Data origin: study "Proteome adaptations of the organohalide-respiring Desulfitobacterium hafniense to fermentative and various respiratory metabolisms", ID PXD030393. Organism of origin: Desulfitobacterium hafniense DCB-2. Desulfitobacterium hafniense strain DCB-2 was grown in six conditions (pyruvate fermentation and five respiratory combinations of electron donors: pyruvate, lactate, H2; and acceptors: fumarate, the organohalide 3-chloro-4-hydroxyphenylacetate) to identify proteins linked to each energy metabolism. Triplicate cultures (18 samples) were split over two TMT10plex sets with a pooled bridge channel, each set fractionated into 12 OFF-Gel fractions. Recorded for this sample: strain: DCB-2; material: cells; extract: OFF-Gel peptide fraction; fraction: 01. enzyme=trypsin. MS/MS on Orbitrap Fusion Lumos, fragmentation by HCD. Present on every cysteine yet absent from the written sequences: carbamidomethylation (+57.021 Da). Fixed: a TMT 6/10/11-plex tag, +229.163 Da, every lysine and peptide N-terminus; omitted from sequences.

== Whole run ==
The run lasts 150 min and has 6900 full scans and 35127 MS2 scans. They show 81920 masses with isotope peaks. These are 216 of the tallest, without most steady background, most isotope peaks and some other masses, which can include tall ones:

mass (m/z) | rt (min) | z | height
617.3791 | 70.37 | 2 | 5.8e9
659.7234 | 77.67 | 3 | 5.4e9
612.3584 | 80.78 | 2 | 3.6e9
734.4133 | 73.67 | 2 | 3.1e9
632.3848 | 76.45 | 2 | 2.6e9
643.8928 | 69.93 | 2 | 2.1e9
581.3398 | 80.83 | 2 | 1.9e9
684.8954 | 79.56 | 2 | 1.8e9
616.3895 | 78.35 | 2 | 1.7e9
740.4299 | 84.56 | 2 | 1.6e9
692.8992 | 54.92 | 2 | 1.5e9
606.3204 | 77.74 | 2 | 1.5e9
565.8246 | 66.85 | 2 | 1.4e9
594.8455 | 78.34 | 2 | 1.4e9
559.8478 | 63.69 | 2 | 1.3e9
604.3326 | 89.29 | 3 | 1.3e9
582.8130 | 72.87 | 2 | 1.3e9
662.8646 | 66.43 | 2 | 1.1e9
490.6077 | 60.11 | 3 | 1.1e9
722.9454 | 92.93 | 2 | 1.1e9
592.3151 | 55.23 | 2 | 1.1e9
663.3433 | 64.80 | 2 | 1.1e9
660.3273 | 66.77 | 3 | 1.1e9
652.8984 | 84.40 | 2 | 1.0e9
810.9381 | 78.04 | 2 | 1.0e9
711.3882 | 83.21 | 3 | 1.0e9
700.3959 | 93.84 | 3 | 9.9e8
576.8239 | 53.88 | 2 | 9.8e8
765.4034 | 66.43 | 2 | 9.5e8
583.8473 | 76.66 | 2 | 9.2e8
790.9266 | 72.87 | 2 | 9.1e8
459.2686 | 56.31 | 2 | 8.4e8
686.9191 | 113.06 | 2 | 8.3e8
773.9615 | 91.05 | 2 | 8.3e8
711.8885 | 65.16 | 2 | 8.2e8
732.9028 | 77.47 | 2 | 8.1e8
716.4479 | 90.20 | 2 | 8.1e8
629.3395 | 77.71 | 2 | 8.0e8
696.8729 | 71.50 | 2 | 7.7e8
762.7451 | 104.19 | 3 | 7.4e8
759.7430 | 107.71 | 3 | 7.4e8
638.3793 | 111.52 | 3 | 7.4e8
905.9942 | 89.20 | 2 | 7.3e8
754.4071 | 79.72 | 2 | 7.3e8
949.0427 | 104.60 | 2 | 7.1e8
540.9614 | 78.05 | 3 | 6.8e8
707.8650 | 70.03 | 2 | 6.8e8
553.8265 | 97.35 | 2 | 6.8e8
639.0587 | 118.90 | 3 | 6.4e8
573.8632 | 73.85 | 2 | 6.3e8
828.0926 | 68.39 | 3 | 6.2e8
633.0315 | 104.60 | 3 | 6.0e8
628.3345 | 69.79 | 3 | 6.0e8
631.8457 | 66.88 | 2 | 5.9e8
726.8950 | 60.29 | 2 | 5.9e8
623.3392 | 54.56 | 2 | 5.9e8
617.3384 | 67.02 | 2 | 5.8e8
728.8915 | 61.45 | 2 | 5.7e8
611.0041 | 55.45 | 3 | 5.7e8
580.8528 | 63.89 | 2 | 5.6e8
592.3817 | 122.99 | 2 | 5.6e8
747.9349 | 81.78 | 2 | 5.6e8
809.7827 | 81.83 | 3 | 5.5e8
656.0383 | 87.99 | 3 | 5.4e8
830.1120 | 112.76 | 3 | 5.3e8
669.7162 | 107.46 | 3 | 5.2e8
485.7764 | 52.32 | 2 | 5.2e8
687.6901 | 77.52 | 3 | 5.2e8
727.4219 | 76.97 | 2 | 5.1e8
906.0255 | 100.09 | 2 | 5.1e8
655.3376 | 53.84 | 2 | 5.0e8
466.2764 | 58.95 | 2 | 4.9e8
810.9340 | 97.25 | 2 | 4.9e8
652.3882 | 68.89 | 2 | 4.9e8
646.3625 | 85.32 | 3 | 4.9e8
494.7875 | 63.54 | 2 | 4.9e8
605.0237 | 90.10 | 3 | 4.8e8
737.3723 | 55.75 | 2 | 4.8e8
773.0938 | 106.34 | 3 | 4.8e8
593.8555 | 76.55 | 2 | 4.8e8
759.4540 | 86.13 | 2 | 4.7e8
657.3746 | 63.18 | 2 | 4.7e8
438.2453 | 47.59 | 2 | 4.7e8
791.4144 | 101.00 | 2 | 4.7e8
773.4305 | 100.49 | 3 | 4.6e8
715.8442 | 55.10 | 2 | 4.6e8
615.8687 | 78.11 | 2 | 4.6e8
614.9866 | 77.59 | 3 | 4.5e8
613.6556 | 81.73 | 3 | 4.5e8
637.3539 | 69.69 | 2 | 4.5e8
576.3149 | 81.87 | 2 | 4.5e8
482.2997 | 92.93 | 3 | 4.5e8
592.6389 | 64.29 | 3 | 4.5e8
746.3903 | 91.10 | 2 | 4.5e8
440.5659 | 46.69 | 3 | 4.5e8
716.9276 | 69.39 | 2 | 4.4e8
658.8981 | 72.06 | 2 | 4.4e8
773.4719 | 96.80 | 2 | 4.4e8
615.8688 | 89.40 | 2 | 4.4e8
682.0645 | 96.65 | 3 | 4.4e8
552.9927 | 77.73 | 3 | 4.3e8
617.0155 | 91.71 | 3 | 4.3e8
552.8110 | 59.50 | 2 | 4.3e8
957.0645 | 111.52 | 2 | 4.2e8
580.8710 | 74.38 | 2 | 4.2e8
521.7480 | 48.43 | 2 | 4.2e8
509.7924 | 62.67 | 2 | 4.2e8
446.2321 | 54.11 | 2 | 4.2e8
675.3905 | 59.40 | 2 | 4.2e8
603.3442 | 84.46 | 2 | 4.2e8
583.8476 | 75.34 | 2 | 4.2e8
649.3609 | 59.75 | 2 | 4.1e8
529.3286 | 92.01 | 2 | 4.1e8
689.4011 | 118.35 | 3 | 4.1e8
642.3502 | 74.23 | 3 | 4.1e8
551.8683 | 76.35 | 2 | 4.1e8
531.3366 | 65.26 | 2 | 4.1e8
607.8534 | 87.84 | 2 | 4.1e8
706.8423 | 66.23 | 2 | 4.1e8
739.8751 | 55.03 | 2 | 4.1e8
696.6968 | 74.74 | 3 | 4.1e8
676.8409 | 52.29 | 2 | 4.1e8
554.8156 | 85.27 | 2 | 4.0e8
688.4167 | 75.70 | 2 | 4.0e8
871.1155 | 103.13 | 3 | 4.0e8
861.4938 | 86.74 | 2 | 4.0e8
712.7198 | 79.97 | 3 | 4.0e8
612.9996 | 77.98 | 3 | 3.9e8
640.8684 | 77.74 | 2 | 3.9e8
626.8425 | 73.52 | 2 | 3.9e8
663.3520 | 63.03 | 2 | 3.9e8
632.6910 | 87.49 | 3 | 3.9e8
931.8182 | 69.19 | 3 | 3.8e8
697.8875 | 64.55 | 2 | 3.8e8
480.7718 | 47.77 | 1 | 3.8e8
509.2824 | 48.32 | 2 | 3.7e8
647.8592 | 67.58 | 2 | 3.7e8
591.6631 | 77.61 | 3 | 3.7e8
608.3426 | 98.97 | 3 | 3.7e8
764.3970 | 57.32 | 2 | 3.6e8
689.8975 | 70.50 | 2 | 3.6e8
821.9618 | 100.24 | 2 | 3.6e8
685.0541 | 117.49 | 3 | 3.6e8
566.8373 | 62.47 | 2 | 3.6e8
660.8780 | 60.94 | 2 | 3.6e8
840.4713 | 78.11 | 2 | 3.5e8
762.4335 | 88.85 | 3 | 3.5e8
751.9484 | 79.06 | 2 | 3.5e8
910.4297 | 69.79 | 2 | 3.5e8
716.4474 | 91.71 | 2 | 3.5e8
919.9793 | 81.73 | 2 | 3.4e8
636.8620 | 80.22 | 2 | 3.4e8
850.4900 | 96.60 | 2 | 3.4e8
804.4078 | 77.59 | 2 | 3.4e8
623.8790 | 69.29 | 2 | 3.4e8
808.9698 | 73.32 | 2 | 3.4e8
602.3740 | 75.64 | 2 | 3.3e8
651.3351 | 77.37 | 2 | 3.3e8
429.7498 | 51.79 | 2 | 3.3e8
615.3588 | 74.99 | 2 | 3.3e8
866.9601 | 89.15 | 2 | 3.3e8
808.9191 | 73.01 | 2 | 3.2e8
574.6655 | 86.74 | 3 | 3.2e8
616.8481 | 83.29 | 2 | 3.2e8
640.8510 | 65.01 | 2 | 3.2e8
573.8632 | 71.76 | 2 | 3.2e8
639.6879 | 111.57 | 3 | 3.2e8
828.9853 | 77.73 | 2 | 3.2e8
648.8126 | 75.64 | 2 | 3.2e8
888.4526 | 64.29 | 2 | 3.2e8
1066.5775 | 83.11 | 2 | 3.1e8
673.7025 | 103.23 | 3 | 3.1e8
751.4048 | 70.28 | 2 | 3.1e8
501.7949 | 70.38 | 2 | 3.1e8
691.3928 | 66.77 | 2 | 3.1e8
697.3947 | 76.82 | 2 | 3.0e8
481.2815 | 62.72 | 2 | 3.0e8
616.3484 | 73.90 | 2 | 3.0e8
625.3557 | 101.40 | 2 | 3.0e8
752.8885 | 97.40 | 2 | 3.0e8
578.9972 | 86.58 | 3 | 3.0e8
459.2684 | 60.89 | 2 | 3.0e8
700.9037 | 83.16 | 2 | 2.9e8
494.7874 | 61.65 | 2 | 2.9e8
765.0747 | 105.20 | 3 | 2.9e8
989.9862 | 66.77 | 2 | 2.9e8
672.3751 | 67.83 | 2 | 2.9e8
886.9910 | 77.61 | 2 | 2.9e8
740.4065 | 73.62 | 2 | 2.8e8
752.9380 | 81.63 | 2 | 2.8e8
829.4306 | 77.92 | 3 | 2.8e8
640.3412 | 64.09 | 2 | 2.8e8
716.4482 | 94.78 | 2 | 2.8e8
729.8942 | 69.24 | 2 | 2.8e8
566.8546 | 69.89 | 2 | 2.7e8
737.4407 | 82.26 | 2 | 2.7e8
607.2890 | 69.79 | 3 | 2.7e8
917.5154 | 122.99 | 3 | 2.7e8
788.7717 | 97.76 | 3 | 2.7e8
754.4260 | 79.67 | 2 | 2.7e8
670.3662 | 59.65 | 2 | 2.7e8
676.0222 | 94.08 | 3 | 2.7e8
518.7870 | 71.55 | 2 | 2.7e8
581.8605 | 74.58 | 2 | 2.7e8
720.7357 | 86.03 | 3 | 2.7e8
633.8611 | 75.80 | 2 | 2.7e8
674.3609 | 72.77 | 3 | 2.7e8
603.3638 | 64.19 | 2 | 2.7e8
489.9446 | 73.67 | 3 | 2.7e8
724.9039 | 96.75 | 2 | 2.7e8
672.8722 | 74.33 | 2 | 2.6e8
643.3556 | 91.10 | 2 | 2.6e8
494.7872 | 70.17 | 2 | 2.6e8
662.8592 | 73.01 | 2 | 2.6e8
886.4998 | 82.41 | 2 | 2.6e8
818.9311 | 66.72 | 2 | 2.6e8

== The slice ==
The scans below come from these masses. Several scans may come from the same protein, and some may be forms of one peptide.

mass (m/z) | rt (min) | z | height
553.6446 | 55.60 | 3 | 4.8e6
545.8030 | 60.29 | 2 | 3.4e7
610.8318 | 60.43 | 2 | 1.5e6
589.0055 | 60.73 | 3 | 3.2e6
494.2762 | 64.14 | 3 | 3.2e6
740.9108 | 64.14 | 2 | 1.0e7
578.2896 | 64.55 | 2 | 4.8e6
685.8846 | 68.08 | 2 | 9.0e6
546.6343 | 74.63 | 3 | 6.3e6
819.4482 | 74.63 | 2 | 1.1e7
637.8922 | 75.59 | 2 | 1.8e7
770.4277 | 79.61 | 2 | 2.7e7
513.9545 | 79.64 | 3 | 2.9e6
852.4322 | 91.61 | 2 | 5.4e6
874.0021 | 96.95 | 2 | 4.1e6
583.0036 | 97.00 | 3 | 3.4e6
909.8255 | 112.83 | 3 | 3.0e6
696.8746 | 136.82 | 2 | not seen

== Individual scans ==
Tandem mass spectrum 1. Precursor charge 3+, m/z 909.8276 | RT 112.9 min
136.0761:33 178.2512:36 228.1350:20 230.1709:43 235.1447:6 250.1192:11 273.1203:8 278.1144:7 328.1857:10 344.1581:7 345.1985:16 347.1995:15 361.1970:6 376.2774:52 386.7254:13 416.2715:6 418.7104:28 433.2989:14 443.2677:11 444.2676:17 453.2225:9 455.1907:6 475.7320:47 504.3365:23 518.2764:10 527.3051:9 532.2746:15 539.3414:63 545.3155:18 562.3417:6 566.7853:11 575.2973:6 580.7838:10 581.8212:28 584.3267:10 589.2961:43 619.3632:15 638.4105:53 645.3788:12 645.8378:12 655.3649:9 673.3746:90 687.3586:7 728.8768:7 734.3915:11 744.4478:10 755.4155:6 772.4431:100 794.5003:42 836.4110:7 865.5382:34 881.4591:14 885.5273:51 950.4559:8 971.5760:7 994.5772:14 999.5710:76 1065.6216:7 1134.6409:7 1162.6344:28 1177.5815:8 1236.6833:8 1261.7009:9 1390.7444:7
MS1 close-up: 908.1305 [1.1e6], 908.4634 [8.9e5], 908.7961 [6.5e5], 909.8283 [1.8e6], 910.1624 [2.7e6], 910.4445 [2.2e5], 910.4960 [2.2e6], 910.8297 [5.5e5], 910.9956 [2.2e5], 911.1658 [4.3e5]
Interpretation: DVTQVLNYVETGNAEAGVVYK
Certainty: 99%
Protein: Molybdenum ABC transporter, periplasmic molybdate-binding protein (Dhaf_4560, B8FWR3)
Ion assignments:
136.0761 33 imm Y
178.2512 36 ?
228.1350 20 int(QV)
230.1709 43 intact tag
235.1447 6 ?
250.1192 11 int(NY-CO)
273.1203 8 int(TGN)
278.1144 7 int(NY)
328.1857 10 ?
344.1581 7 int(TGNA)
345.1985 16 b1
347.1995 15 ?
361.1970 6 ?
376.2774 52 y1
386.7254 13 ?
416.2715 6 a2
418.7104 28 ?
433.2989 14 ?
443.2677 11 ?
444.2676 17 b2
453.2225 9 ?
455.1907 6 ?
475.7320 47 ?
504.3365 23 ?
518.2764 10 ?
527.3051 9 b3-H2O
532.2746 15 ?
539.3414 63 y2
545.3155 18 b3
562.3417 6 ?
566.7853 11 ?
575.2973 6 ?
580.7838 10 ?
581.8212 28 y9-NH3^2+
584.3267 10 ?
589.2961 43 ?
619.3632 15 ?
638.4105 53 y3
645.3788 12 a4
645.8378 12 ?
655.3649 9 b4-H2O
673.3746 90 b4
687.3586 7 ?
728.8768 7 ?
734.3915 11 ?
744.4478 10 a5
755.4155 6 b5-NH3
772.4431 100 b5
794.5003 42 y5
836.4110 7 ?
865.5382 34 y6
881.4591 14 ?
885.5273 51 b6
950.4559 8 ?
971.5760 7 a7
994.5772 14 y7
999.5710 76 b7
1065.6216 7 y8
1134.6409 7 a8
1162.6344 28 b8
1177.5815 8 ?
1236.6833 8 y10
1261.7009 9 b9
1390.7444 7 b10

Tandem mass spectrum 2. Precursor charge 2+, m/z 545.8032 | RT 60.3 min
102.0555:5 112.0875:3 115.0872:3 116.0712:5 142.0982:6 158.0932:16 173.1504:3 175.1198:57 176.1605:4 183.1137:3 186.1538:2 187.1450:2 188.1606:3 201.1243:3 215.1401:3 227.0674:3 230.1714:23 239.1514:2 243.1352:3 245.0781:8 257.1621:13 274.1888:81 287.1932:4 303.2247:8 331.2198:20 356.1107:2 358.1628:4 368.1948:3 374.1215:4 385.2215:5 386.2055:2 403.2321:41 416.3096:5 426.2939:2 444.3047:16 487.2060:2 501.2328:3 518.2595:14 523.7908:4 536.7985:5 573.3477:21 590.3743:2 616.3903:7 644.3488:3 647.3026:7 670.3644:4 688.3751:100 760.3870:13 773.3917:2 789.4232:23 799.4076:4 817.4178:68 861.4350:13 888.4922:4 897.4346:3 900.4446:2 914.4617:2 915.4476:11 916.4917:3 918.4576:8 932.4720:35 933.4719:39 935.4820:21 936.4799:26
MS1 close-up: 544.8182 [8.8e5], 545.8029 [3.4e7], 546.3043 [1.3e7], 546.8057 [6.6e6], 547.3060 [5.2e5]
Interpretation: TIEDEVR
Certainty: 99%
Protein: Transcriptional regulator, TetR family (Dhaf_4522, B8FWM5)
Ion assignments:
102.0555 5 imm E
112.0875 3 imm R-NH3
115.0872 3 ?
116.0712 5 ?
142.0982 6 ?
158.0932 16 y1-NH3
173.1504 3 ?
175.1198 57 y1
176.1605 4 ?
183.1137 3 ?
186.1538 2 ?
187.1450 2 ?
188.1606 3 ?
201.1243 3 ?
215.1401 3 int(IE-CO)
227.0674 3 int(ED-H2O)
230.1714 23 intact tag
239.1514 2 ?
243.1352 3 int(IE)
245.0781 8 int(ED)
257.1621 13 y2-NH3
274.1888 81 y2
287.1932 4 ?
303.2247 8 a1
331.2198 20 b1
356.1107 2 int(EDE-H2O)
358.1628 4 int(IED)
368.1948 3 ?
374.1215 4 int(EDE)
385.2215 5 y3-H2O
386.2055 2 y3-NH3
403.2321 41 y3
416.3096 5 a2
426.2939 2 b2-H2O
444.3047 16 b2
487.2060 2 int(IEDE)
501.2328 3 y4-NH3
518.2595 14 y4
523.7908 4 ?
536.7985 5 p-H2O^2+
573.3477 21 b3
590.3743 2 ?
616.3903 7 ?
644.3488 3 ?
647.3026 7 y5
670.3644 4 b4-H2O
688.3751 100 b4
760.3870 13 y6
773.3917 2 ?
789.4232 23 a5
799.4076 4 b5-H2O
817.4178 68 b5
861.4350 13 ?
888.4922 4 a6
897.4346 3 ?
900.4446 2 ?
914.4617 2 ?
915.4476 11 ?
916.4917 3 b6
918.4576 8 ?
932.4720 35 ?
933.4719 39 ?
935.4820 21 ?
936.4799 26 ?

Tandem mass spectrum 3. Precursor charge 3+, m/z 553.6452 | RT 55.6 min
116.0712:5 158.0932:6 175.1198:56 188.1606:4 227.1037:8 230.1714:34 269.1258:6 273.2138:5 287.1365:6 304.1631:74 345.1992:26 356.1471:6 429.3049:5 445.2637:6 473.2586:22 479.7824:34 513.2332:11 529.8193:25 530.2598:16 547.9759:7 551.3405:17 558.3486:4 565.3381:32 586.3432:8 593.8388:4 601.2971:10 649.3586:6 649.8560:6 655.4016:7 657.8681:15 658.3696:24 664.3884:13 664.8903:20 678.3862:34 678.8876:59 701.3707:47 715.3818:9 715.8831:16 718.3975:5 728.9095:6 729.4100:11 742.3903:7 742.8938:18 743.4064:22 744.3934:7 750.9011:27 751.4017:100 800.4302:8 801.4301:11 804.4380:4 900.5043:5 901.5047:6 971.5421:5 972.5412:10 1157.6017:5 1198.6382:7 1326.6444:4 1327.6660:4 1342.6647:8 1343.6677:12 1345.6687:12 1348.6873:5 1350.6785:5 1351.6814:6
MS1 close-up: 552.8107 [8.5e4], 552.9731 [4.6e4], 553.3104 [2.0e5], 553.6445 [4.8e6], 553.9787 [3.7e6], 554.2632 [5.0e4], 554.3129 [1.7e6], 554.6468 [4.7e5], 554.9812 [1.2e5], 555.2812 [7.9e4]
Interpretation: none found

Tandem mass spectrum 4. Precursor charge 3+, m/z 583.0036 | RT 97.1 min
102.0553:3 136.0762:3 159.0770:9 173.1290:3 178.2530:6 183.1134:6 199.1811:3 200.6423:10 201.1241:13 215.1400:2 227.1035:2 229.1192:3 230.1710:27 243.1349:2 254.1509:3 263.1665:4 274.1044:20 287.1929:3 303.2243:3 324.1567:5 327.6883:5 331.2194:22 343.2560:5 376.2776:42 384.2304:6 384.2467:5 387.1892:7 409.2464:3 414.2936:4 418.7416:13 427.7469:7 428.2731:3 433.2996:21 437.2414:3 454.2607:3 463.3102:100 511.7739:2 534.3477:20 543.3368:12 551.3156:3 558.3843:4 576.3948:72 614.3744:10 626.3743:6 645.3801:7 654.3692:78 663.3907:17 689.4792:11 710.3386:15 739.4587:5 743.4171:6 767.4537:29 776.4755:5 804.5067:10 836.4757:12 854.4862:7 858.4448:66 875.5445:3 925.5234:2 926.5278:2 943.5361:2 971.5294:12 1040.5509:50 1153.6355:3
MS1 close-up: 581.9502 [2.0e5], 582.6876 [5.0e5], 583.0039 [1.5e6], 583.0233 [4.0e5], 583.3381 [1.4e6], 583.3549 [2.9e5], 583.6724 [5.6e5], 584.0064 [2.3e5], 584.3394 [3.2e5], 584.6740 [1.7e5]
Interpretation: LAEAEDIIETGK
Certainty: 99%
Protein: Antitoxin (Dhaf_3301, B8G2G9)
Ion assignments:
102.0553 3 imm E
136.0762 3 ?
159.0770 9 ?
173.1290 3 ?
178.2530 6 ?
183.1134 6 ?
199.1811 3 ?
200.6423 10 ?
201.1241 13 ?
215.1400 2 ?
227.1035 2 ?
229.1192 3 ?
230.1710 27 intact tag
243.1349 2 ?
254.1509 3 ?
263.1665 4 ?
274.1044 20 ?
287.1929 3 ?
303.2243 3 ?
324.1567 5 ?
327.6883 5 ?
331.2194 22 ?
343.2560 5 b1
376.2776 42 y1
384.2304 6 ?
384.2467 5 ?
387.1892 7 ?
409.2464 3 ?
414.2936 4 b2
418.7416 13 ?
427.7469 7 ?
428.2731 3 ?
433.2996 21 y2
437.2414 3 ?
454.2607 3 ?
463.3102 100 ?
511.7739 2 ?
534.3477 20 y3
543.3368 12 b3
551.3156 3 ?
558.3843 4 ?
576.3948 72 ?
614.3744 10 b4
626.3743 6 ?
645.3801 7 y4-H2O
654.3692 78 ?
663.3907 17 y4
689.4792 11 ?
710.3386 15 ?
739.4587 5 ?
743.4171 6 b5
767.4537 29 ?
776.4755 5 y5
804.5067 10 ?
836.4757 12 ?
854.4862 7 ?
858.4448 66 b6
875.5445 3 ?
925.5234 2 ?
926.5278 2 ?
943.5361 2 a7
971.5294 12 b7
1040.5509 50 ?
1153.6355 3 ?

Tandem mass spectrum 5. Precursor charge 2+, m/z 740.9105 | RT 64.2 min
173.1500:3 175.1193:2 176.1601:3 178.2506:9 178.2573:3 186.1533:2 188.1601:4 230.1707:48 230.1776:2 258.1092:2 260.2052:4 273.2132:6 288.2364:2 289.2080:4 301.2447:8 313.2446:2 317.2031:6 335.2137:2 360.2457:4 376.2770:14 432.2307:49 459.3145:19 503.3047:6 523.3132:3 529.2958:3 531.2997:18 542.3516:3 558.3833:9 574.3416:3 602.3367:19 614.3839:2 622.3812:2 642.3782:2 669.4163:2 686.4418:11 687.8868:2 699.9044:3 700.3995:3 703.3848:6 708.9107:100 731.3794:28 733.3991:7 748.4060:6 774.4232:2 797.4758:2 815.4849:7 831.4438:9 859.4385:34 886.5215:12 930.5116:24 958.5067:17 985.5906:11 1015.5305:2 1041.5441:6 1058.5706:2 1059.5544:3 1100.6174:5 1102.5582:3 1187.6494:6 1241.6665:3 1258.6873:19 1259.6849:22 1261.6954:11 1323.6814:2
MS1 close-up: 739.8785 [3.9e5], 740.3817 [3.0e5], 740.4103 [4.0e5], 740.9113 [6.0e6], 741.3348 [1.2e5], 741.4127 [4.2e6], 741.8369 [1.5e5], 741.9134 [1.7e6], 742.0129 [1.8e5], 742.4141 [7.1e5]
Interpretation: SDVAEQVM[Oxidation]K
Certainty: 99%
Protein: Transcription-repair-coupling factor (mfd, B8FZB7)
Ion assignments:
173.1500 3 ?
175.1193 2 ?
176.1601 3 ?
178.2506 9 ?
178.2573 3 ?
186.1533 2 ?
188.1601 4 ?
230.1707 48 intact tag
230.1776 2 ?
258.1092 2 ?
260.2052 4 ?
273.2132 6 ?
288.2364 2 ?
289.2080 4 a1
301.2447 8 ?
313.2446 2 ?
317.2031 6 b1
335.2137 2 ?
360.2457 4 ?
376.2770 14 y1
432.2307 49 b2
459.3145 19 y2-CH4SO
503.3047 6 a3
523.3132 3 y2
529.2958 3 ?
531.2997 18 b3
542.3516 3 ?
558.3833 9 y3-CH4SO
574.3416 3 a4
602.3367 19 b4
614.3839 2 ?
622.3812 2 y3
642.3782 2 ?
669.4163 2 ?
686.4418 11 y4-CH4SO
687.8868 2 ?
699.9044 3 ?
700.3995 3 ?
703.3848 6 a5
708.9107 100 p-CH4SO^2+
731.3794 28 b5
733.3991 7 ?
748.4060 6 ?
774.4232 2 ?
797.4758 2 ?
815.4849 7 y5-CH4SO
831.4438 9 a6
859.4385 34 b6
886.5215 12 y6-CH4SO
930.5116 24 a7
958.5067 17 b7
985.5906 11 y7-CH4SO
1015.5305 2 ?
1041.5441 6 b8-CH4SO
1058.5706 2 ?
1059.5544 3 ?
1100.6174 5 y8-CH4SO
1102.5582 3 ?
1187.6494 6 ?
1241.6665 3 ?
1258.6873 19 ?
1259.6849 22 ?
1261.6954 11 ?
1323.6814 2 ?

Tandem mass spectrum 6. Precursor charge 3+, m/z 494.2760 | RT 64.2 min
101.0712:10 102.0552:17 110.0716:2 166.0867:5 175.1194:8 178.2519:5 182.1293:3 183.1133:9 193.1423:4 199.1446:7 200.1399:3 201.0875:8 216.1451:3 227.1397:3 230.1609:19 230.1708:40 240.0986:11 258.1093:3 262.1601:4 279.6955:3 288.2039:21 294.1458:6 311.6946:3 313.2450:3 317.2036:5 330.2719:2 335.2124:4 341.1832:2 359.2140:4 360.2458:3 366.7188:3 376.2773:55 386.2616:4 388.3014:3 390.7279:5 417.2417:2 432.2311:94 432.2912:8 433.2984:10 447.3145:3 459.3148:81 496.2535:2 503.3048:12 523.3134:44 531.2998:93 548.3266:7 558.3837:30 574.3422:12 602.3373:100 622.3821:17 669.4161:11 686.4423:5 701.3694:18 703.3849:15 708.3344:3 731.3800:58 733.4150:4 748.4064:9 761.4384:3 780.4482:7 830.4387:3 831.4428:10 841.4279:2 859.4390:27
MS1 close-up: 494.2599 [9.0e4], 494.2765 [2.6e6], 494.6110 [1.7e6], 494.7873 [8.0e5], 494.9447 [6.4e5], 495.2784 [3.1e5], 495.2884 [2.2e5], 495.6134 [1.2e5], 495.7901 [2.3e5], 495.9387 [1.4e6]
Same neutral mass as scan 5, at another charge and at about the same time. Shared peaks include that scan's b2, b3, b4, b5, b6, y1, y2 and y3.
Interpretation: SDVAEQVM[Oxidation]K
Certainty: 99%
Protein: Transcription-repair-coupling factor (mfd, B8FZB7)
Ion assignments:
101.0712 10 imm Q
102.0552 17 imm E
110.0716 2 ?
166.0867 5 ?
175.1194 8 ?
178.2519 5 ?
182.1293 3 ?
183.1133 9 ?
193.1423 4 ?
199.1446 7 ?
200.1399 3 ?
201.0875 8 int(AE)
216.1451 3 ?
227.1397 3 ?
230.1609 19 y2-CH4SO^2+
230.1708 40 intact tag
240.0986 11 int(EQ-H2O)
258.1093 3 int(EQ)
262.1601 4 y2^2+
279.6955 3 y3-CH4SO^2+
288.2039 21 ?
294.1458 6 ?
311.6946 3 y3^2+
313.2450 3 ?
317.2036 5 b1
330.2719 2 ?
335.2124 4 ?
341.1832 2 ?
359.2140 4 ?
360.2458 3 ?
366.7188 3 ?
376.2773 55 y1
386.2616 4 ?
388.3014 3 ?
390.7279 5 ?
417.2417 2 ?
432.2311 94 b2
432.2912 8 ?
433.2984 10 ?
447.3145 3 ?
459.3148 81 y2-CH4SO
496.2535 2 ?
503.3048 12 a3
523.3134 44 y2
531.2998 93 b3
548.3266 7 ?
558.3837 30 y3-CH4SO
574.3422 12 a4
602.3373 100 b4
622.3821 17 y3
669.4161 11 ?
686.4423 5 y4-CH4SO
701.3694 18 ?
703.3849 15 a5
708.3344 3 ?
731.3800 58 b5
733.4150 4 y4-NH3
748.4064 9 ?
761.4384 3 ?
780.4482 7 ?
830.4387 3 ?
831.4428 10 a6
841.4279 2 b6-H2O
859.4390 27 b6

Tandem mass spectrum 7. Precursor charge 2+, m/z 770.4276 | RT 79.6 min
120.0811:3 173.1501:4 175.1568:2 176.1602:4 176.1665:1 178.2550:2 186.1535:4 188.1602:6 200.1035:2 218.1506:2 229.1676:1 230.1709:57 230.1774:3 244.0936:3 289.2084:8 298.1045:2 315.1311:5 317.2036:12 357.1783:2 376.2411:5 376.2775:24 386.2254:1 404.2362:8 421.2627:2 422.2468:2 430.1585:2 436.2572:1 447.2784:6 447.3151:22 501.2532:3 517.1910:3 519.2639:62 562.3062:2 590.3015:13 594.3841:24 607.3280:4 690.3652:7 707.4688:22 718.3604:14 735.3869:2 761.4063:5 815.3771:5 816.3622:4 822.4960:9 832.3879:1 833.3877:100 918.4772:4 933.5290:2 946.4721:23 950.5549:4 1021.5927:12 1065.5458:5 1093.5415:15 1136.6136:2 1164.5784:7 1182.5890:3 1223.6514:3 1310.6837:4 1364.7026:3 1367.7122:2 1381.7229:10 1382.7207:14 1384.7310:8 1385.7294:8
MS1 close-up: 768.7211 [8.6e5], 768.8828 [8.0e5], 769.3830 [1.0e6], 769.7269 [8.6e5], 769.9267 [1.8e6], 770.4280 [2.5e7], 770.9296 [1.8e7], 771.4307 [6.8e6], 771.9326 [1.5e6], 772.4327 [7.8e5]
Interpretation: SSDAQDIFAK
Certainty: 99%
Protein: Molybdenum ABC transporter, periplasmic molybdate-binding protein (Dhaf_4560, B8FWR3)
Ion assignments:
120.0811 3 imm F
173.1501 4 ?
175.1568 2 ?
176.1602 4 ?
176.1665 1 ?
178.2550 2 ?
186.1535 4 ?
188.1602 6 ?
200.1035 2 int(AQ)
218.1506 2 ?
229.1676 1 ?
230.1709 57 intact tag
230.1774 3 ?
244.0936 3 int(QD)
289.2084 8 a1
298.1045 2 ?
315.1311 5 int(DAQ)
317.2036 12 b1
357.1783 2 int(QDI)
376.2411 5 a2
376.2775 24 y1
386.2254 1 b2-H2O
404.2362 8 b2
421.2627 2 ?
422.2468 2 ?
430.1585 2 int(DAQD)
436.2572 1 ?
447.2784 6 ?
447.3151 22 y2
501.2532 3 b3-H2O
517.1910 3 ?
519.2639 62 b3
562.3062 2 a4
590.3015 13 b4
594.3841 24 y3
607.3280 4 ?
690.3652 7 a5
707.4688 22 y4
718.3604 14 b5
735.3869 2 ?
761.4063 5 ?
815.3771 5 b6-H2O
816.3622 4 b6-NH3
822.4960 9 y5
832.3879 1 ?
833.3877 100 b6
918.4772 4 a7
933.5290 2 y6-NH3
946.4721 23 b7
950.5549 4 y6
1021.5927 12 y7
1065.5458 5 a8
1093.5415 15 b8
1136.6136 2 y8
1164.5784 7 b9
1182.5890 3 ?
1223.6514 3 y9
1310.6837 4 ?
1364.7026 3 ?
1367.7122 2 ?
1381.7229 10 ?
1382.7207 14 ?
1384.7310 8 ?
1385.7294 8 ?

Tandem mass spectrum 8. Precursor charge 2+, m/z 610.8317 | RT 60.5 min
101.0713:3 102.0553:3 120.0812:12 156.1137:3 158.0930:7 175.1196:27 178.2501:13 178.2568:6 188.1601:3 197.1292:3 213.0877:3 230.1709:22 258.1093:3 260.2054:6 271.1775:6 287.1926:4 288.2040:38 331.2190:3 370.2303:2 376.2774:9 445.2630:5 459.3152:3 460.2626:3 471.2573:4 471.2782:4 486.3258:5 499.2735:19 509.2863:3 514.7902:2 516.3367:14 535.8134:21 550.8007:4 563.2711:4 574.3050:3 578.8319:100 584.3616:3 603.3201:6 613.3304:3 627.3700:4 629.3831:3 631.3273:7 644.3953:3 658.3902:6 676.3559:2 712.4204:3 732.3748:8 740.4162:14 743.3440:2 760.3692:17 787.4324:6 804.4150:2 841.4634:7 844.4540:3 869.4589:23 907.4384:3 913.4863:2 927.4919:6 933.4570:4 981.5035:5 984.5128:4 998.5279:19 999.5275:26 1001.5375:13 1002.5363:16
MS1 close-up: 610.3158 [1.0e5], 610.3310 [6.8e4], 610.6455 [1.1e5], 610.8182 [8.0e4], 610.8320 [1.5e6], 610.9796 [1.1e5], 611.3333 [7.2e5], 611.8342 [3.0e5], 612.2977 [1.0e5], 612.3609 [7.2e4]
Interpretation: GM[Oxidation]EIQEIR
Certainty: 99%
Protein: Transcriptional regulator, TetR family (Dhaf_4522, B8FWM5)
Ion assignments:
101.0713 3 imm Q
102.0553 3 imm E
120.0812 12 ?
156.1137 3 ?
158.0930 7 y1-NH3
175.1196 27 y1
178.2501 13 ?
178.2568 6 ?
188.1601 3 ?
197.1292 3 ?
213.0877 3 ?
230.1709 22 intact tag
258.1093 3 ?
260.2054 6 ?
271.1775 6 y2-NH3
287.1926 4 b1
288.2040 38 y2
331.2190 3 ?
370.2303 2 b2-CH4SO
376.2774 9 ?
445.2630 5 ?
459.3152 3 ?
460.2626 3 ?
471.2573 4 ?
471.2782 4 ?
486.3258 5 ?
499.2735 19 b3-CH4SO
509.2863 3 ?
514.7902 2 ?
516.3367 14 ?
535.8134 21 ?
550.8007 4 ?
563.2711 4 b3
574.3050 3 ?
578.8319 100 p-CH4SO^2+
584.3616 3 ?
603.3201 6 ?
613.3304 3 ?
627.3700 4 ?
629.3831 3 ?
631.3273 7 ?
644.3953 3 ?
658.3902 6 y5
676.3559 2 b4
712.4204 3 ?
732.3748 8 ?
740.4162 14 b5-CH4SO
743.3440 2 ?
760.3692 17 ?
787.4324 6 y6
804.4150 2 b5
841.4634 7 ?
844.4540 3 ?
869.4589 23 b6-CH4SO
907.4384 3 ?
913.4863 2 ?
927.4919 6 ?
933.4570 4 b6
981.5035 5 ?
984.5128 4 ?
998.5279 19 ?
999.5275 26 ?
1001.5375 13 ?
1002.5363 16 ?

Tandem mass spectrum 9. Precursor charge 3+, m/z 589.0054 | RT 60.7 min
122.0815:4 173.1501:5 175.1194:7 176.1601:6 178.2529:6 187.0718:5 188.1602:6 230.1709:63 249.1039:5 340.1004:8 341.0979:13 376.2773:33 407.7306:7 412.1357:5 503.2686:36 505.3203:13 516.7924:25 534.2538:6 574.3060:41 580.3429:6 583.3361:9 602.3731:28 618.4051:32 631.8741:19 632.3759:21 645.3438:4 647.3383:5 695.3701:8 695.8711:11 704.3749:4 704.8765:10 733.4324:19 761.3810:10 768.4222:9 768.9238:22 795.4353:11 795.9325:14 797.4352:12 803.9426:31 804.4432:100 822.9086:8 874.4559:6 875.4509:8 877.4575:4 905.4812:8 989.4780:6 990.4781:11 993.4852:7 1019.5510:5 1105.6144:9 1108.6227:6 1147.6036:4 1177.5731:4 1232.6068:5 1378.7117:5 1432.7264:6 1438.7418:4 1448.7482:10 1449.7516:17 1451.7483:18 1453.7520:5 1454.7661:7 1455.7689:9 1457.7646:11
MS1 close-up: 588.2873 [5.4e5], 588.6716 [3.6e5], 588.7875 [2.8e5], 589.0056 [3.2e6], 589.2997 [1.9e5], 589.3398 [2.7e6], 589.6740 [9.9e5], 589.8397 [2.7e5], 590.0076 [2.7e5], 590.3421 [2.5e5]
Interpretation: GTDKGDDLEK
Certainty: 99%
Protein: RsgI N-terminal anti-sigma domain-containing protein (Dhaf_4760, B8FZ03)
Ion assignments:
122.0815 4 ?
173.1501 5 ?
175.1194 7 ?
176.1601 6 ?
178.2529 6 ?
187.0718 5 ?
188.1602 6 ?
230.1709 63 intact tag
249.1039 5 ?
340.1004 8 ?
341.0979 13 ?
376.2773 33 y1
407.7306 7 ?
412.1357 5 ?
503.2686 36 b3
505.3203 13 y2
516.7924 25 b6^2+
534.2538 6 ?
574.3060 41 b7^2+
580.3429 6 ?
583.3361 9 p-NH3^3+
602.3731 28 ?
618.4051 32 y3
631.8741 19 y7^2+
632.3759 21 y7^2+ iso1
645.3438 4 int(DKGD)
647.3383 5 ?
695.3701 8 b9^2+
695.8711 11 b9^2+ iso1
704.3749 4 ?
704.8765 10 ?
733.4324 19 y4
761.3810 10 ?
768.4222 9 ?
768.9238 22 ?
795.4353 11 ?
795.9325 14 ?
797.4352 12 ?
803.9426 31 ?
804.4432 100 ?
822.9086 8 ?
874.4559 6 ?
875.4509 8 ?
877.4575 4 ?
905.4812 8 y6
989.4780 6 ?
990.4781 11 ?
993.4852 7 ?
1019.5510 5 ?
1105.6144 9 ?
1108.6227 6 ?
1147.6036 4 b7
1177.5731 4 ?
1232.6068 5 ?
1378.7117 5 ?
1432.7264 6 ?
1438.7418 4 ?
1448.7482 10 ?
1449.7516 17 ?
1451.7483 18 ?
1453.7520 5 ?
1454.7661 7 ?
1455.7689 9 ?
1457.7646 11 ?

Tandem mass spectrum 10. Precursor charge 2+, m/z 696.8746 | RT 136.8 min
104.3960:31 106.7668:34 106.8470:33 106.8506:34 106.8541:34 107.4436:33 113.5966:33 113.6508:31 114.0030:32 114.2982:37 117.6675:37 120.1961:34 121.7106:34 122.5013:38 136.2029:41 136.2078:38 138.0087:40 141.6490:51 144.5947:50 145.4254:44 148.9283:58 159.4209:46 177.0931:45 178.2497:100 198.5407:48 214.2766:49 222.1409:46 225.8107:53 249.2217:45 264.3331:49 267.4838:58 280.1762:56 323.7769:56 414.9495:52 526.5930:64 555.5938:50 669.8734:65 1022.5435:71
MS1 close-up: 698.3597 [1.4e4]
Interpretation: unidentified

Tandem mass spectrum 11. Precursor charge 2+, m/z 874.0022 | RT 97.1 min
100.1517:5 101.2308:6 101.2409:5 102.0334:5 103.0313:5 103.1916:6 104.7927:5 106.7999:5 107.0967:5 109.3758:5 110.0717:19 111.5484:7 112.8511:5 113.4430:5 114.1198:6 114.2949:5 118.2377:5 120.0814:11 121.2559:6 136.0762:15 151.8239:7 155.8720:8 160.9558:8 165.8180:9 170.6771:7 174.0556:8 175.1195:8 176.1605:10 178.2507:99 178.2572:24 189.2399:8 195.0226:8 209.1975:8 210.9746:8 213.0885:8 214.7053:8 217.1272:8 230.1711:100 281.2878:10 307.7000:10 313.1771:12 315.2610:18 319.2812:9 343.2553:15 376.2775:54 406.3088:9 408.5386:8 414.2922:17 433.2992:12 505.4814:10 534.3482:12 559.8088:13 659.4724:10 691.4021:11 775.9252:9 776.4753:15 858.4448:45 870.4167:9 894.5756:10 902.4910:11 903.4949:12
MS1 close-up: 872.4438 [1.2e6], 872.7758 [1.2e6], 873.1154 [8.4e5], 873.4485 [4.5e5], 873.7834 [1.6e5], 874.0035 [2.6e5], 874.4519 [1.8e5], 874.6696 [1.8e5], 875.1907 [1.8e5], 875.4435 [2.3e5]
The same neutral mass as scan 4, at another charge and at about the same time. Shared peaks include scan 4's b1, b2, b6, y1, y2, y3 and y5.
Interpretation: LAEAEDIIETGK
Certainty: 99%
Protein: Antitoxin (Dhaf_3301, B8G2G9)
Ion assignments:
100.1517 5 ?
101.2308 6 ?
101.2409 5 ?
102.0334 5 ?
103.0313 5 ?
103.1916 6 ?
104.7927 5 ?
106.7999 5 ?
107.0967 5 ?
109.3758 5 ?
110.0717 19 ?
111.5484 7 ?
112.8511 5 ?
113.4430 5 ?
114.1198 6 ?
114.2949 5 ?
118.2377 5 ?
120.0814 11 ?
121.2559 6 ?
136.0762 15 ?
151.8239 7 ?
155.8720 8 ?
160.9558 8 ?
165.8180 9 ?
170.6771 7 ?
174.0556 8 ?
175.1195 8 ?
176.1605 10 ?
178.2507 99 ?
178.2572 24 ?
189.2399 8 ?
195.0226 8 ?
209.1975 8 ?
210.9746 8 ?
213.0885 8 ?
214.7053 8 ?
217.1272 8 ?
230.1711 100 intact tag
281.2878 10 ?
307.7000 10 ?
313.1771 12 ?
315.2610 18 a1
319.2812 9 ?
343.2553 15 b1
376.2775 54 y1
406.3088 9 ?
408.5386 8 ?
414.2922 17 b2
433.2992 12 y2
505.4814 10 ?
534.3482 12 y3
559.8088 13 ?
659.4724 10 ?
691.4021 11 ?
775.9252 9 ?
776.4753 15 y5
858.4448 45 b6
870.4167 9 ?
894.5756 10 ?
902.4910 11 ?
903.4949 12 ?

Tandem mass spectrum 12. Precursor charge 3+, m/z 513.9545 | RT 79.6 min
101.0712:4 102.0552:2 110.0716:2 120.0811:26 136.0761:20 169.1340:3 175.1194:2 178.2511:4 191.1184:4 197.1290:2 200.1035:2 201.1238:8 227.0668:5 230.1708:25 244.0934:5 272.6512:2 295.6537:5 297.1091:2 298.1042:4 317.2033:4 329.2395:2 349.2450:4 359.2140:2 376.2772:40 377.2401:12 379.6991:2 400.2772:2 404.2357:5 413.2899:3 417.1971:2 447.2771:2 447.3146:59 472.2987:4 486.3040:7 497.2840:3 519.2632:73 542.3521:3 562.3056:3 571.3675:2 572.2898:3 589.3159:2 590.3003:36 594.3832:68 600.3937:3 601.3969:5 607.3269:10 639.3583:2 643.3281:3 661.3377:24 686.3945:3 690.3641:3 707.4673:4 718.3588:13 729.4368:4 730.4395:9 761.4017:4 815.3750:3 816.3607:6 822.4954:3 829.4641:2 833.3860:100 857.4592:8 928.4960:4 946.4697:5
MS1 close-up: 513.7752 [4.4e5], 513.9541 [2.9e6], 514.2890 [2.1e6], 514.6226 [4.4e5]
The same neutral mass as scan 7, in a different charge state and at about the same time. Shared peaks include that scan's b5, b6, b7, y1, y2, y3, y4 and y5.
Interpretation: SSDAQDIFAK
Certainty: 99%
Protein: Molybdenum ABC transporter, periplasmic molybdate-binding protein (Dhaf_4560, B8FWR3)
Ion assignments:
101.0712 4 imm Q
102.0552 2 ?
110.0716 2 ?
120.0811 26 imm F
136.0761 20 ?
169.1340 3 ?
175.1194 2 ?
178.2511 4 ?
191.1184 4 ?
197.1290 2 ?
200.1035 2 int(AQ)
201.1238 8 ?
227.0668 5 ?
230.1708 25 intact tag
244.0934 5 int(QD)
272.6512 2 ?
295.6537 5 ?
297.1091 2 ?
298.1042 4 ?
317.2033 4 b1
329.2395 2 ?
349.2450 4 ?
359.2140 2 ?
376.2772 40 y1
377.2401 12 ?
379.6991 2 ?
400.2772 2 ?
404.2357 5 b2
413.2899 3 ?
417.1971 2 ?
447.2771 2 ?
447.3146 59 y2
472.2987 4 ?
486.3040 7 ?
497.2840 3 ?
519.2632 73 b3
542.3521 3 ?
562.3056 3 a4
571.3675 2 ?
572.2898 3 b4-H2O
589.3159 2 ?
590.3003 36 b4
594.3832 68 y3
600.3937 3 ?
601.3969 5 ?
607.3269 10 ?
639.3583 2 ?
643.3281 3 ?
661.3377 24 ?
686.3945 3 ?
690.3641 3 a5
707.4673 4 y4
718.3588 13 b5
729.4368 4 ?
730.4395 9 ?
761.4017 4 ?
815.3750 3 b6-H2O
816.3607 6 b6-NH3
822.4954 3 y5
829.4641 2 ?
833.3860 100 b6
857.4592 8 ?
928.4960 4 ?
946.4697 5 b7

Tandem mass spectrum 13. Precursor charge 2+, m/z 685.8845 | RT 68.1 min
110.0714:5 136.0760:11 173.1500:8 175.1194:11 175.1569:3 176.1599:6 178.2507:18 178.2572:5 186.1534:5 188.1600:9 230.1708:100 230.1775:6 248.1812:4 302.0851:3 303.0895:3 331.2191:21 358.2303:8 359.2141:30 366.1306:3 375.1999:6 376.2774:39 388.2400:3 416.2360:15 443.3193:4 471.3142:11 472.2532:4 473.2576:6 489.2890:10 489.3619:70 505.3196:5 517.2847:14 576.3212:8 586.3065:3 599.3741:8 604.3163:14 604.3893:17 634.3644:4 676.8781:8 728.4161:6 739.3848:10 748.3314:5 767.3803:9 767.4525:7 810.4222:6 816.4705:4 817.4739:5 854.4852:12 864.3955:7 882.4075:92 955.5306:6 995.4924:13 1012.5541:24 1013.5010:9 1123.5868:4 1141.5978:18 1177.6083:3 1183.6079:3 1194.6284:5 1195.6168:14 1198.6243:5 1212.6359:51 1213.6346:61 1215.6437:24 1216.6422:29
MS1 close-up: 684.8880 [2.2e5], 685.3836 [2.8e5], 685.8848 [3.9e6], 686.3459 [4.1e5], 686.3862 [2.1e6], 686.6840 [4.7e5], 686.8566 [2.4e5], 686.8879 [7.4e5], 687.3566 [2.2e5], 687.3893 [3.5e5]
Interpretation: EGTSYDLK
Certainty: 99%
Protein: Transcription-repair-coupling factor (mfd, B8FZB7)
Ion assignments:
110.0714 5 ?
136.0760 11 imm Y
173.1500 8 ?
175.1194 11 ?
175.1569 3 ?
176.1599 6 ?
178.2507 18 ?
178.2572 5 ?
186.1534 5 ?
188.1600 9 ?
230.1708 100 intact tag
230.1775 6 ?
248.1812 4 ?
302.0851 3 ?
303.0895 3 ?
331.2191 21 a1
358.2303 8 ?
359.2141 30 b1
366.1306 3 int(SYD)
375.1999 6 ?
376.2774 39 y1
388.2400 3 a2
416.2360 15 b2
443.3193 4 ?
471.3142 11 ?
472.2532 4 ?
473.2576 6 ?
489.2890 10 a3
489.3619 70 y2
505.3196 5 ?
517.2847 14 b3
576.3212 8 a4
586.3065 3 b4-H2O
599.3741 8 ?
604.3163 14 b4
604.3893 17 y3
634.3644 4 ?
676.8781 8 p-H2O^2+
728.4161 6 ?
739.3848 10 a5
748.3314 5 ?
767.3803 9 b5
767.4525 7 y4
810.4222 6 ?
816.4705 4 ?
817.4739 5 ?
854.4852 12 y5
864.3955 7 b6-H2O
882.4075 92 b6
955.5306 6 y6
995.4924 13 b7
1012.5541 24 y7
1013.5010 9 ?
1123.5868 4 ?
1141.5978 18 ?
1177.6083 3 ?
1183.6079 3 ?
1194.6284 5 ?
1195.6168 14 ?
1198.6243 5 ?
1212.6359 51 ?
1213.6346 61 ?
1215.6437 24 ?
1216.6422 29 ?

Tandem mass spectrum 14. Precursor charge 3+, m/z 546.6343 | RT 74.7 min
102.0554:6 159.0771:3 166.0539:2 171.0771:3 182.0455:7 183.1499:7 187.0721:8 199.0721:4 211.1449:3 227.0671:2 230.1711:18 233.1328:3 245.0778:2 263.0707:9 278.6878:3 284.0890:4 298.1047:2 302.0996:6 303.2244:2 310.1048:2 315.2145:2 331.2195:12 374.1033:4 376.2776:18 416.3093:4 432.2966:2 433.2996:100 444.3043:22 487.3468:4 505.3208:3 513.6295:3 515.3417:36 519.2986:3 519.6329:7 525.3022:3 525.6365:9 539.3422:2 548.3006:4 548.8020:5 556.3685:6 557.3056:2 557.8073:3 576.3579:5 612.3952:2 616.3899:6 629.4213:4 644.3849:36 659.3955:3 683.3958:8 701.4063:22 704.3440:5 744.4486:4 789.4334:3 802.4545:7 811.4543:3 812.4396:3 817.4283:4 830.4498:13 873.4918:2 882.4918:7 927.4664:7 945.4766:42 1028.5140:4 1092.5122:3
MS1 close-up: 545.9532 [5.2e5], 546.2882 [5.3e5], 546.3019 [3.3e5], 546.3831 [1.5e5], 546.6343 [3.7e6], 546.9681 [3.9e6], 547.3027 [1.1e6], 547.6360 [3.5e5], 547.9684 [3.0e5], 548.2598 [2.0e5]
Interpretation: TLAEGEDM[Oxidation]LGK
Certainty: 99%
Protein: Transcriptional regulator, TetR family (Dhaf_4522, B8FWM5)
Ion assignments:
102.0554 6 imm E
159.0771 3 int(EG-CO)
166.0539 2 ?
171.0771 3 ?
182.0455 7 ?
183.1499 7 ?
187.0721 8 int(EG)
199.0721 4 ?
211.1449 3 ?
227.0671 2 int(ED-H2O)
230.1711 18 intact tag
233.1328 3 ?
245.0778 2 int(ED)
263.0707 9 int(DM[Oxidation])
278.6878 3 ?
284.0890 4 int(GED-H2O)
298.1047 2 ?
302.0996 6 int(GED)
303.2244 2 a1
310.1048 2 ?
315.2145 2 ?
331.2195 12 b1
374.1033 4 ?
376.2776 18 y1
416.3093 4 a2
432.2966 2 ?
433.2996 100 y2
444.3043 22 b2
487.3468 4 a3
505.3208 3 ?
513.6295 3 ?
515.3417 36 b3
519.2986 3 ?
519.6329 7 ?
525.3022 3 p-CH4SO^3+
525.6365 9 ?
539.3422 2 ?
548.3006 4 ?
548.8020 5 ?
556.3685 6 ?
557.3056 2 ?
557.8073 3 ?
576.3579 5 ?
612.3952 2 ?
616.3899 6 a4
629.4213 4 y4-CH4SO
644.3849 36 b4
659.3955 3 ?
683.3958 8 b5-H2O
701.4063 22 b5
704.3440 5 ?
744.4486 4 y5-CH4SO
789.4334 3 ?
802.4545 7 a6
811.4543 3 ?
812.4396 3 b6-H2O
817.4283 4 ?
830.4498 13 b6
873.4918 2 y6-CH4SO
882.4918 7 ?
927.4664 7 b7-H2O
945.4766 42 b7
1028.5140 4 b8-CH4SO
1092.5122 3 b8

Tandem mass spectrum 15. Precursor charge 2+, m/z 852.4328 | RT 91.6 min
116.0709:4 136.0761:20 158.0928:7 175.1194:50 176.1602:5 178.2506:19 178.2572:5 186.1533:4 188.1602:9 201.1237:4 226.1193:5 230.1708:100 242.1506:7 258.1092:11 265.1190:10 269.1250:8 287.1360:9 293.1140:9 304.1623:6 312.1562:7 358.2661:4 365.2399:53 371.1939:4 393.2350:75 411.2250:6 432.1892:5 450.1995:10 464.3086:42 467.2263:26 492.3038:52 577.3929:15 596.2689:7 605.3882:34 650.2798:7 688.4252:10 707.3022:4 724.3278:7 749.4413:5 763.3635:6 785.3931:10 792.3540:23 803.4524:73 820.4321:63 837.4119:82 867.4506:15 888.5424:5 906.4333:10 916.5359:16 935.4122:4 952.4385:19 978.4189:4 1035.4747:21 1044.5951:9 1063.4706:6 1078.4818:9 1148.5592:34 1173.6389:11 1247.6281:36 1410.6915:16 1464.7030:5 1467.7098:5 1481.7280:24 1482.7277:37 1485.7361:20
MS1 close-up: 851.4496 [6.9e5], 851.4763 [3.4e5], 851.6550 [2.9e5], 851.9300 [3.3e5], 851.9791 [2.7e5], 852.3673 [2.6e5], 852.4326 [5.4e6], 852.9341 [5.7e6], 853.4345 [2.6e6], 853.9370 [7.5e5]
Interpretation: YVLM[Oxidation]DIQEYER
Certainty: 99%
Protein: Antitoxin (Dhaf_3301, B8G2G9)
Ion assignments:
116.0709 4 ?
136.0761 20 imm Y
158.0928 7 y1-NH3
175.1194 50 y1
176.1602 5 ?
178.2506 19 ?
178.2572 5 ?
186.1533 4 ?
188.1602 9 ?
201.1237 4 ?
226.1193 5 ?
230.1708 100 intact tag
242.1506 7 int(IQ)
258.1092 11 int(QE)
265.1190 10 int(EY-CO)
269.1250 8 ?
287.1360 9 y2-NH3
293.1140 9 int(EY)
304.1623 6 y2
312.1562 7 ?
358.2661 4 ?
365.2399 53 a1
371.1939 4 int(IQE)
393.2350 75 b1
411.2250 6 ?
432.1892 5 ?
450.1995 10 y3-NH3
464.3086 42 a2
467.2263 26 y3
492.3038 52 b2
577.3929 15 a3
596.2689 7 y4
605.3882 34 b3
650.2798 7 ?
688.4252 10 b4-CH4SO
707.3022 4 y5-NH3
724.3278 7 y5
749.4413 5 ?
763.3635 6 ?
785.3931 10 ?
792.3540 23 ?
803.4524 73 b5-CH4SO
820.4321 63 p-CH4SO^2+
837.4119 82 y6
867.4506 15 b5
888.5424 5 ?
906.4333 10 ?
916.5359 16 b6-CH4SO
935.4122 4 y7-NH3
952.4385 19 y7
978.4189 4 ?
1035.4747 21 y8-CH4SO
1044.5951 9 b7-CH4SO
1063.4706 6 ?
1078.4818 9 ?
1148.5592 34 y9-CH4SO
1173.6389 11 b8-CH4SO
1247.6281 36 y10-CH4SO
1410.6915 16 ?
1464.7030 5 ?
1467.7098 5 ?
1481.7280 24 ?
1482.7277 37 ?
1485.7361 20 ?

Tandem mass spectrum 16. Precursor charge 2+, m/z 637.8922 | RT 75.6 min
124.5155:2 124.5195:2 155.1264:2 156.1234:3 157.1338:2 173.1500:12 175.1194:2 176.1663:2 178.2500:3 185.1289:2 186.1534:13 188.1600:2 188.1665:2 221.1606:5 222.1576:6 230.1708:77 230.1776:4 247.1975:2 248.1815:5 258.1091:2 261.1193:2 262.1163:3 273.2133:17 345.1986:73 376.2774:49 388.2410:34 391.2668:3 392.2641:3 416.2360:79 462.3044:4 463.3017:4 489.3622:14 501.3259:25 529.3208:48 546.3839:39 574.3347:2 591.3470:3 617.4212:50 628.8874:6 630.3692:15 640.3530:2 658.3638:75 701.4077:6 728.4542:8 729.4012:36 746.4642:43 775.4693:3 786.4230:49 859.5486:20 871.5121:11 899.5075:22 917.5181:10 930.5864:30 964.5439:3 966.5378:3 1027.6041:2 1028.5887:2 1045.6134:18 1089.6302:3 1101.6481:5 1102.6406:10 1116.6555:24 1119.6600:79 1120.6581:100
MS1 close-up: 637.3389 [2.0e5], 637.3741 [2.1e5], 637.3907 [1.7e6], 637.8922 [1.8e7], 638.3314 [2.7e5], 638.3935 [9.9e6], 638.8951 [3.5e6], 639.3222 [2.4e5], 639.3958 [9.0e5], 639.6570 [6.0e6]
Interpretation: not identified

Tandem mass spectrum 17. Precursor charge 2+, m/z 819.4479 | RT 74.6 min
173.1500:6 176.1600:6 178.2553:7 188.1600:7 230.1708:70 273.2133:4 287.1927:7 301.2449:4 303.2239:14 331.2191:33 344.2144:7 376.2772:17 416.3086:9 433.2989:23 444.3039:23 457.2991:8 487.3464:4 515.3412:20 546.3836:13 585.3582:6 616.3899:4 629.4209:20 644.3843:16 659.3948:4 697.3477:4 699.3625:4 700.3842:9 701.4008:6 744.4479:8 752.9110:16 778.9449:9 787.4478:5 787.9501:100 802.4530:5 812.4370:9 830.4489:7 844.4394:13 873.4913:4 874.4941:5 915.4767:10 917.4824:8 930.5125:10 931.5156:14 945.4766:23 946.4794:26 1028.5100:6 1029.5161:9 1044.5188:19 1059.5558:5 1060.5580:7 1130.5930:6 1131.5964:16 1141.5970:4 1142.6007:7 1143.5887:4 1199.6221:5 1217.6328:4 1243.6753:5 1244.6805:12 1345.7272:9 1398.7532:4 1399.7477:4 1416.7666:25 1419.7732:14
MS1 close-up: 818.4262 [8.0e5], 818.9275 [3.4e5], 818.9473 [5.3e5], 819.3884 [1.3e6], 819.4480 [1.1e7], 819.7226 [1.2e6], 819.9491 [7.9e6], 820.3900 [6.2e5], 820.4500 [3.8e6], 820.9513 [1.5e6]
Same neutral mass as scan 14, at another charge and at about the same time. Recurring here: scan 14's b2, b3, b4, b5, b6, b7, y1 and y2.
Interpretation: TLAEGEDM[Oxidation]LGK
Certainty: 99%
Protein: Transcriptional regulator, TetR family (Dhaf_4522, B8FWM5)
Ion assignments:
173.1500 6 ?
176.1600 6 ?
178.2553 7 ?
188.1600 7 ?
230.1708 70 intact tag
273.2133 4 ?
287.1927 7 ?
301.2449 4 ?
303.2239 14 a1
331.2191 33 b1
344.2144 7 ?
376.2772 17 y1
416.3086 9 a2
433.2989 23 y2
444.3039 23 b2
457.2991 8 ?
487.3464 4 a3
515.3412 20 b3
546.3836 13 y3
585.3582 6 ?
616.3899 4 a4
629.4209 20 y4-CH4SO
644.3843 16 b4
659.3948 4 ?
697.3477 4 ?
699.3625 4 ?
700.3842 9 ?
701.4008 6 b5
744.4479 8 y5-CH4SO
752.9110 16 ?
778.9449 9 ?
787.4478 5 p-CH4SO^2+
787.9501 100 ?
802.4530 5 a6
812.4370 9 b6-H2O
830.4489 7 b6
844.4394 13 ?
873.4913 4 y6-CH4SO
874.4941 5 ?
915.4767 10 ?
917.4824 8 a7
930.5125 10 y7-CH4SO
931.5156 14 ?
945.4766 23 b7
946.4794 26 b7 iso1
1028.5100 6 b8-CH4SO
1029.5161 9 ?
1044.5188 19 ?
1059.5558 5 y8-CH4SO
1060.5580 7 ?
1130.5930 6 y9-CH4SO
1131.5964 16 ?
1141.5970 4 b9-CH4SO
1142.6007 7 ?
1143.5887 4 ?
1199.6221 5 ?
1217.6328 4 ?
1243.6753 5 y10-CH4SO
1244.6805 12 ?
1345.7272 9 ?
1398.7532 4 ?
1399.7477 4 ?
1416.7666 25 ?
1419.7732 14 ?

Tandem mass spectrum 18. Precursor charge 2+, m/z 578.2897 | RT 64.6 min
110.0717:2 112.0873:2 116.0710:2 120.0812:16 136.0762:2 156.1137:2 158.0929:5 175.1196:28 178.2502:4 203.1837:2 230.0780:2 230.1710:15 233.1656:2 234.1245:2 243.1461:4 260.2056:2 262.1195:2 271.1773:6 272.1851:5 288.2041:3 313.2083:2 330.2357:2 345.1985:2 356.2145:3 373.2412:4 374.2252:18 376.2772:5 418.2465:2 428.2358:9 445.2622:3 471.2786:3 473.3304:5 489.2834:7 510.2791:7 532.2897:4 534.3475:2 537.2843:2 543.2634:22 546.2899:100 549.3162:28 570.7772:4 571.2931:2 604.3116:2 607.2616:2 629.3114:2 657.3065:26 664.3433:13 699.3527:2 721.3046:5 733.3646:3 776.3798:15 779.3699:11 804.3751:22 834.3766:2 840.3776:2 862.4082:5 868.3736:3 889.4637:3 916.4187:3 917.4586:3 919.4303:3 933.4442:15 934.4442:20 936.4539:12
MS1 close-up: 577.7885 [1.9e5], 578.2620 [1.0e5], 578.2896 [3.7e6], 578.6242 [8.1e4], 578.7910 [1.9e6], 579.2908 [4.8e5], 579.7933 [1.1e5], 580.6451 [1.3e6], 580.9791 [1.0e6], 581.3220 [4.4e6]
Interpretation: M[Oxidation]DDNFIR
Certainty: 99%
Protein: Transcriptional regulator, XRE family (Dhaf_2022, B8FRE4)
Ion assignments:
110.0717 2 ?
112.0873 2 imm R-NH3
116.0710 2 ?
120.0812 16 imm F
136.0762 2 ?
156.1137 2 ?
158.0929 5 y1-NH3
175.1196 28 y1
178.2502 4 ?
203.1837 2 ?
230.0780 2 ?
230.1710 15 intact tag
233.1656 2 ?
234.1245 2 ?
243.1461 4 ?
260.2056 2 ?
262.1195 2 ?
271.1773 6 y2-NH3
272.1851 5 ?
288.2041 3 y2
313.2083 2 ?
330.2357 2 ?
345.1985 2 ?
356.2145 3 ?
373.2412 4 ?
374.2252 18 ?
376.2772 5 ?
418.2465 2 y3-NH3
428.2358 9 b2-CH4SO
445.2622 3 ?
471.2786 3 ?
473.3304 5 ?
489.2834 7 ?
510.2791 7 ?
532.2897 4 y4-NH3
534.3475 2 ?
537.2843 2 ?
543.2634 22 b3-CH4SO
546.2899 100 p-CH4SO^2+
549.3162 28 y4
570.7772 4 ?
571.2931 2 ?
604.3116 2 ?
607.2616 2 b3
629.3114 2 ?
657.3065 26 b4-CH4SO
664.3433 13 y5
699.3527 2 ?
721.3046 5 b4
733.3646 3 ?
776.3798 15 ?
779.3699 11 y6
804.3751 22 b5-CH4SO
834.3766 2 ?
840.3776 2 a5
862.4082 5 ?
868.3736 3 b5
889.4637 3 ?
916.4187 3 ?
917.4586 3 b6-CH4SO
919.4303 3 ?
933.4442 15 ?
934.4442 20 ?
936.4539 12 ?

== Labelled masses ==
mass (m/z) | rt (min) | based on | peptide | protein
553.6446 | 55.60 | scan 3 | no label | -
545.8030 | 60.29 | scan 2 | TIEDEVR | Transcriptional regulator, TetR family (B8FWM5)
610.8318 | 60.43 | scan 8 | GM[Oxidation]EIQEIR | Transcriptional regulator, TetR family (B8FWM5)
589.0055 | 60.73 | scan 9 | GTDKGDDLEK | RsgI N-terminal anti-sigma domain-containing protein (B8FZ03)
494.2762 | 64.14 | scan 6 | SDVAEQVM[Oxidation]K | mfd
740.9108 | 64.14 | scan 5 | SDVAEQVM[Oxidation]K | mfd
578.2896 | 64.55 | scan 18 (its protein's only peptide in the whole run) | M[Oxidation]DDNFIR | Transcriptional regulator, XRE family (B8FRE4) (rests on one peptide)
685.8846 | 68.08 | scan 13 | EGTSYDLK | mfd
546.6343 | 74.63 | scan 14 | TLAEGEDM[Oxidation]LGK | Transcriptional regulator, TetR family (B8FWM5)
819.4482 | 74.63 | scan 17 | TLAEGEDM[Oxidation]LGK | Transcriptional regulator, TetR family (B8FWM5)
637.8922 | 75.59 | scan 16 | no label | -
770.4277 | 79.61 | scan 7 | SSDAQDIFAK | Molybdenum ABC transporter, periplasmic molybdate-binding protein (B8FWR3)
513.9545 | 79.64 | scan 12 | SSDAQDIFAK | Molybdenum ABC transporter, periplasmic molybdate-binding protein (B8FWR3)
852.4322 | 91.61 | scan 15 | YVLM[Oxidation]DIQEYER | Antitoxin (B8G2G9)
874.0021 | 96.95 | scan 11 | LAEAEDIIETGK | Antitoxin (B8G2G9)
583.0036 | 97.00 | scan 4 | LAEAEDIIETGK | Antitoxin (B8G2G9)
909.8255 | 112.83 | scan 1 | DVTQVLNYVETGNAEAGVVYK | Molybdenum ABC transporter, periplasmic molybdate-binding protein (B8FWR3)
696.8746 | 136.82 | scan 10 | no label | -

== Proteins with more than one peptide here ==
- Scans 1, 7 and 12: 2 peptides of Molybdenum ABC transporter, periplasmic molybdate-binding protein (Dhaf_4560, B8FWR3). These scans cover residues 193-213 and 261-270 of its 279 residues.
- Scans 2, 8, 14 and 17: 3 peptides of Transcriptional regulator, TetR family (Dhaf_4522, B8FWM5). These scans cover residues 71-81, 127-133 and 135-142 of its 191 residues.
- Scans 4, 11 and 15: 2 peptides of Antitoxin (Dhaf_3301, B8G2G9). These scans cover residues 36-46 and 57-68 of its 82 residues.
- Scans 5, 6 and 13: 2 peptides of Transcription-repair-coupling factor (mfd, B8FZB7). These scans cover residues 162-169 and 277-285 of its 1197 residues.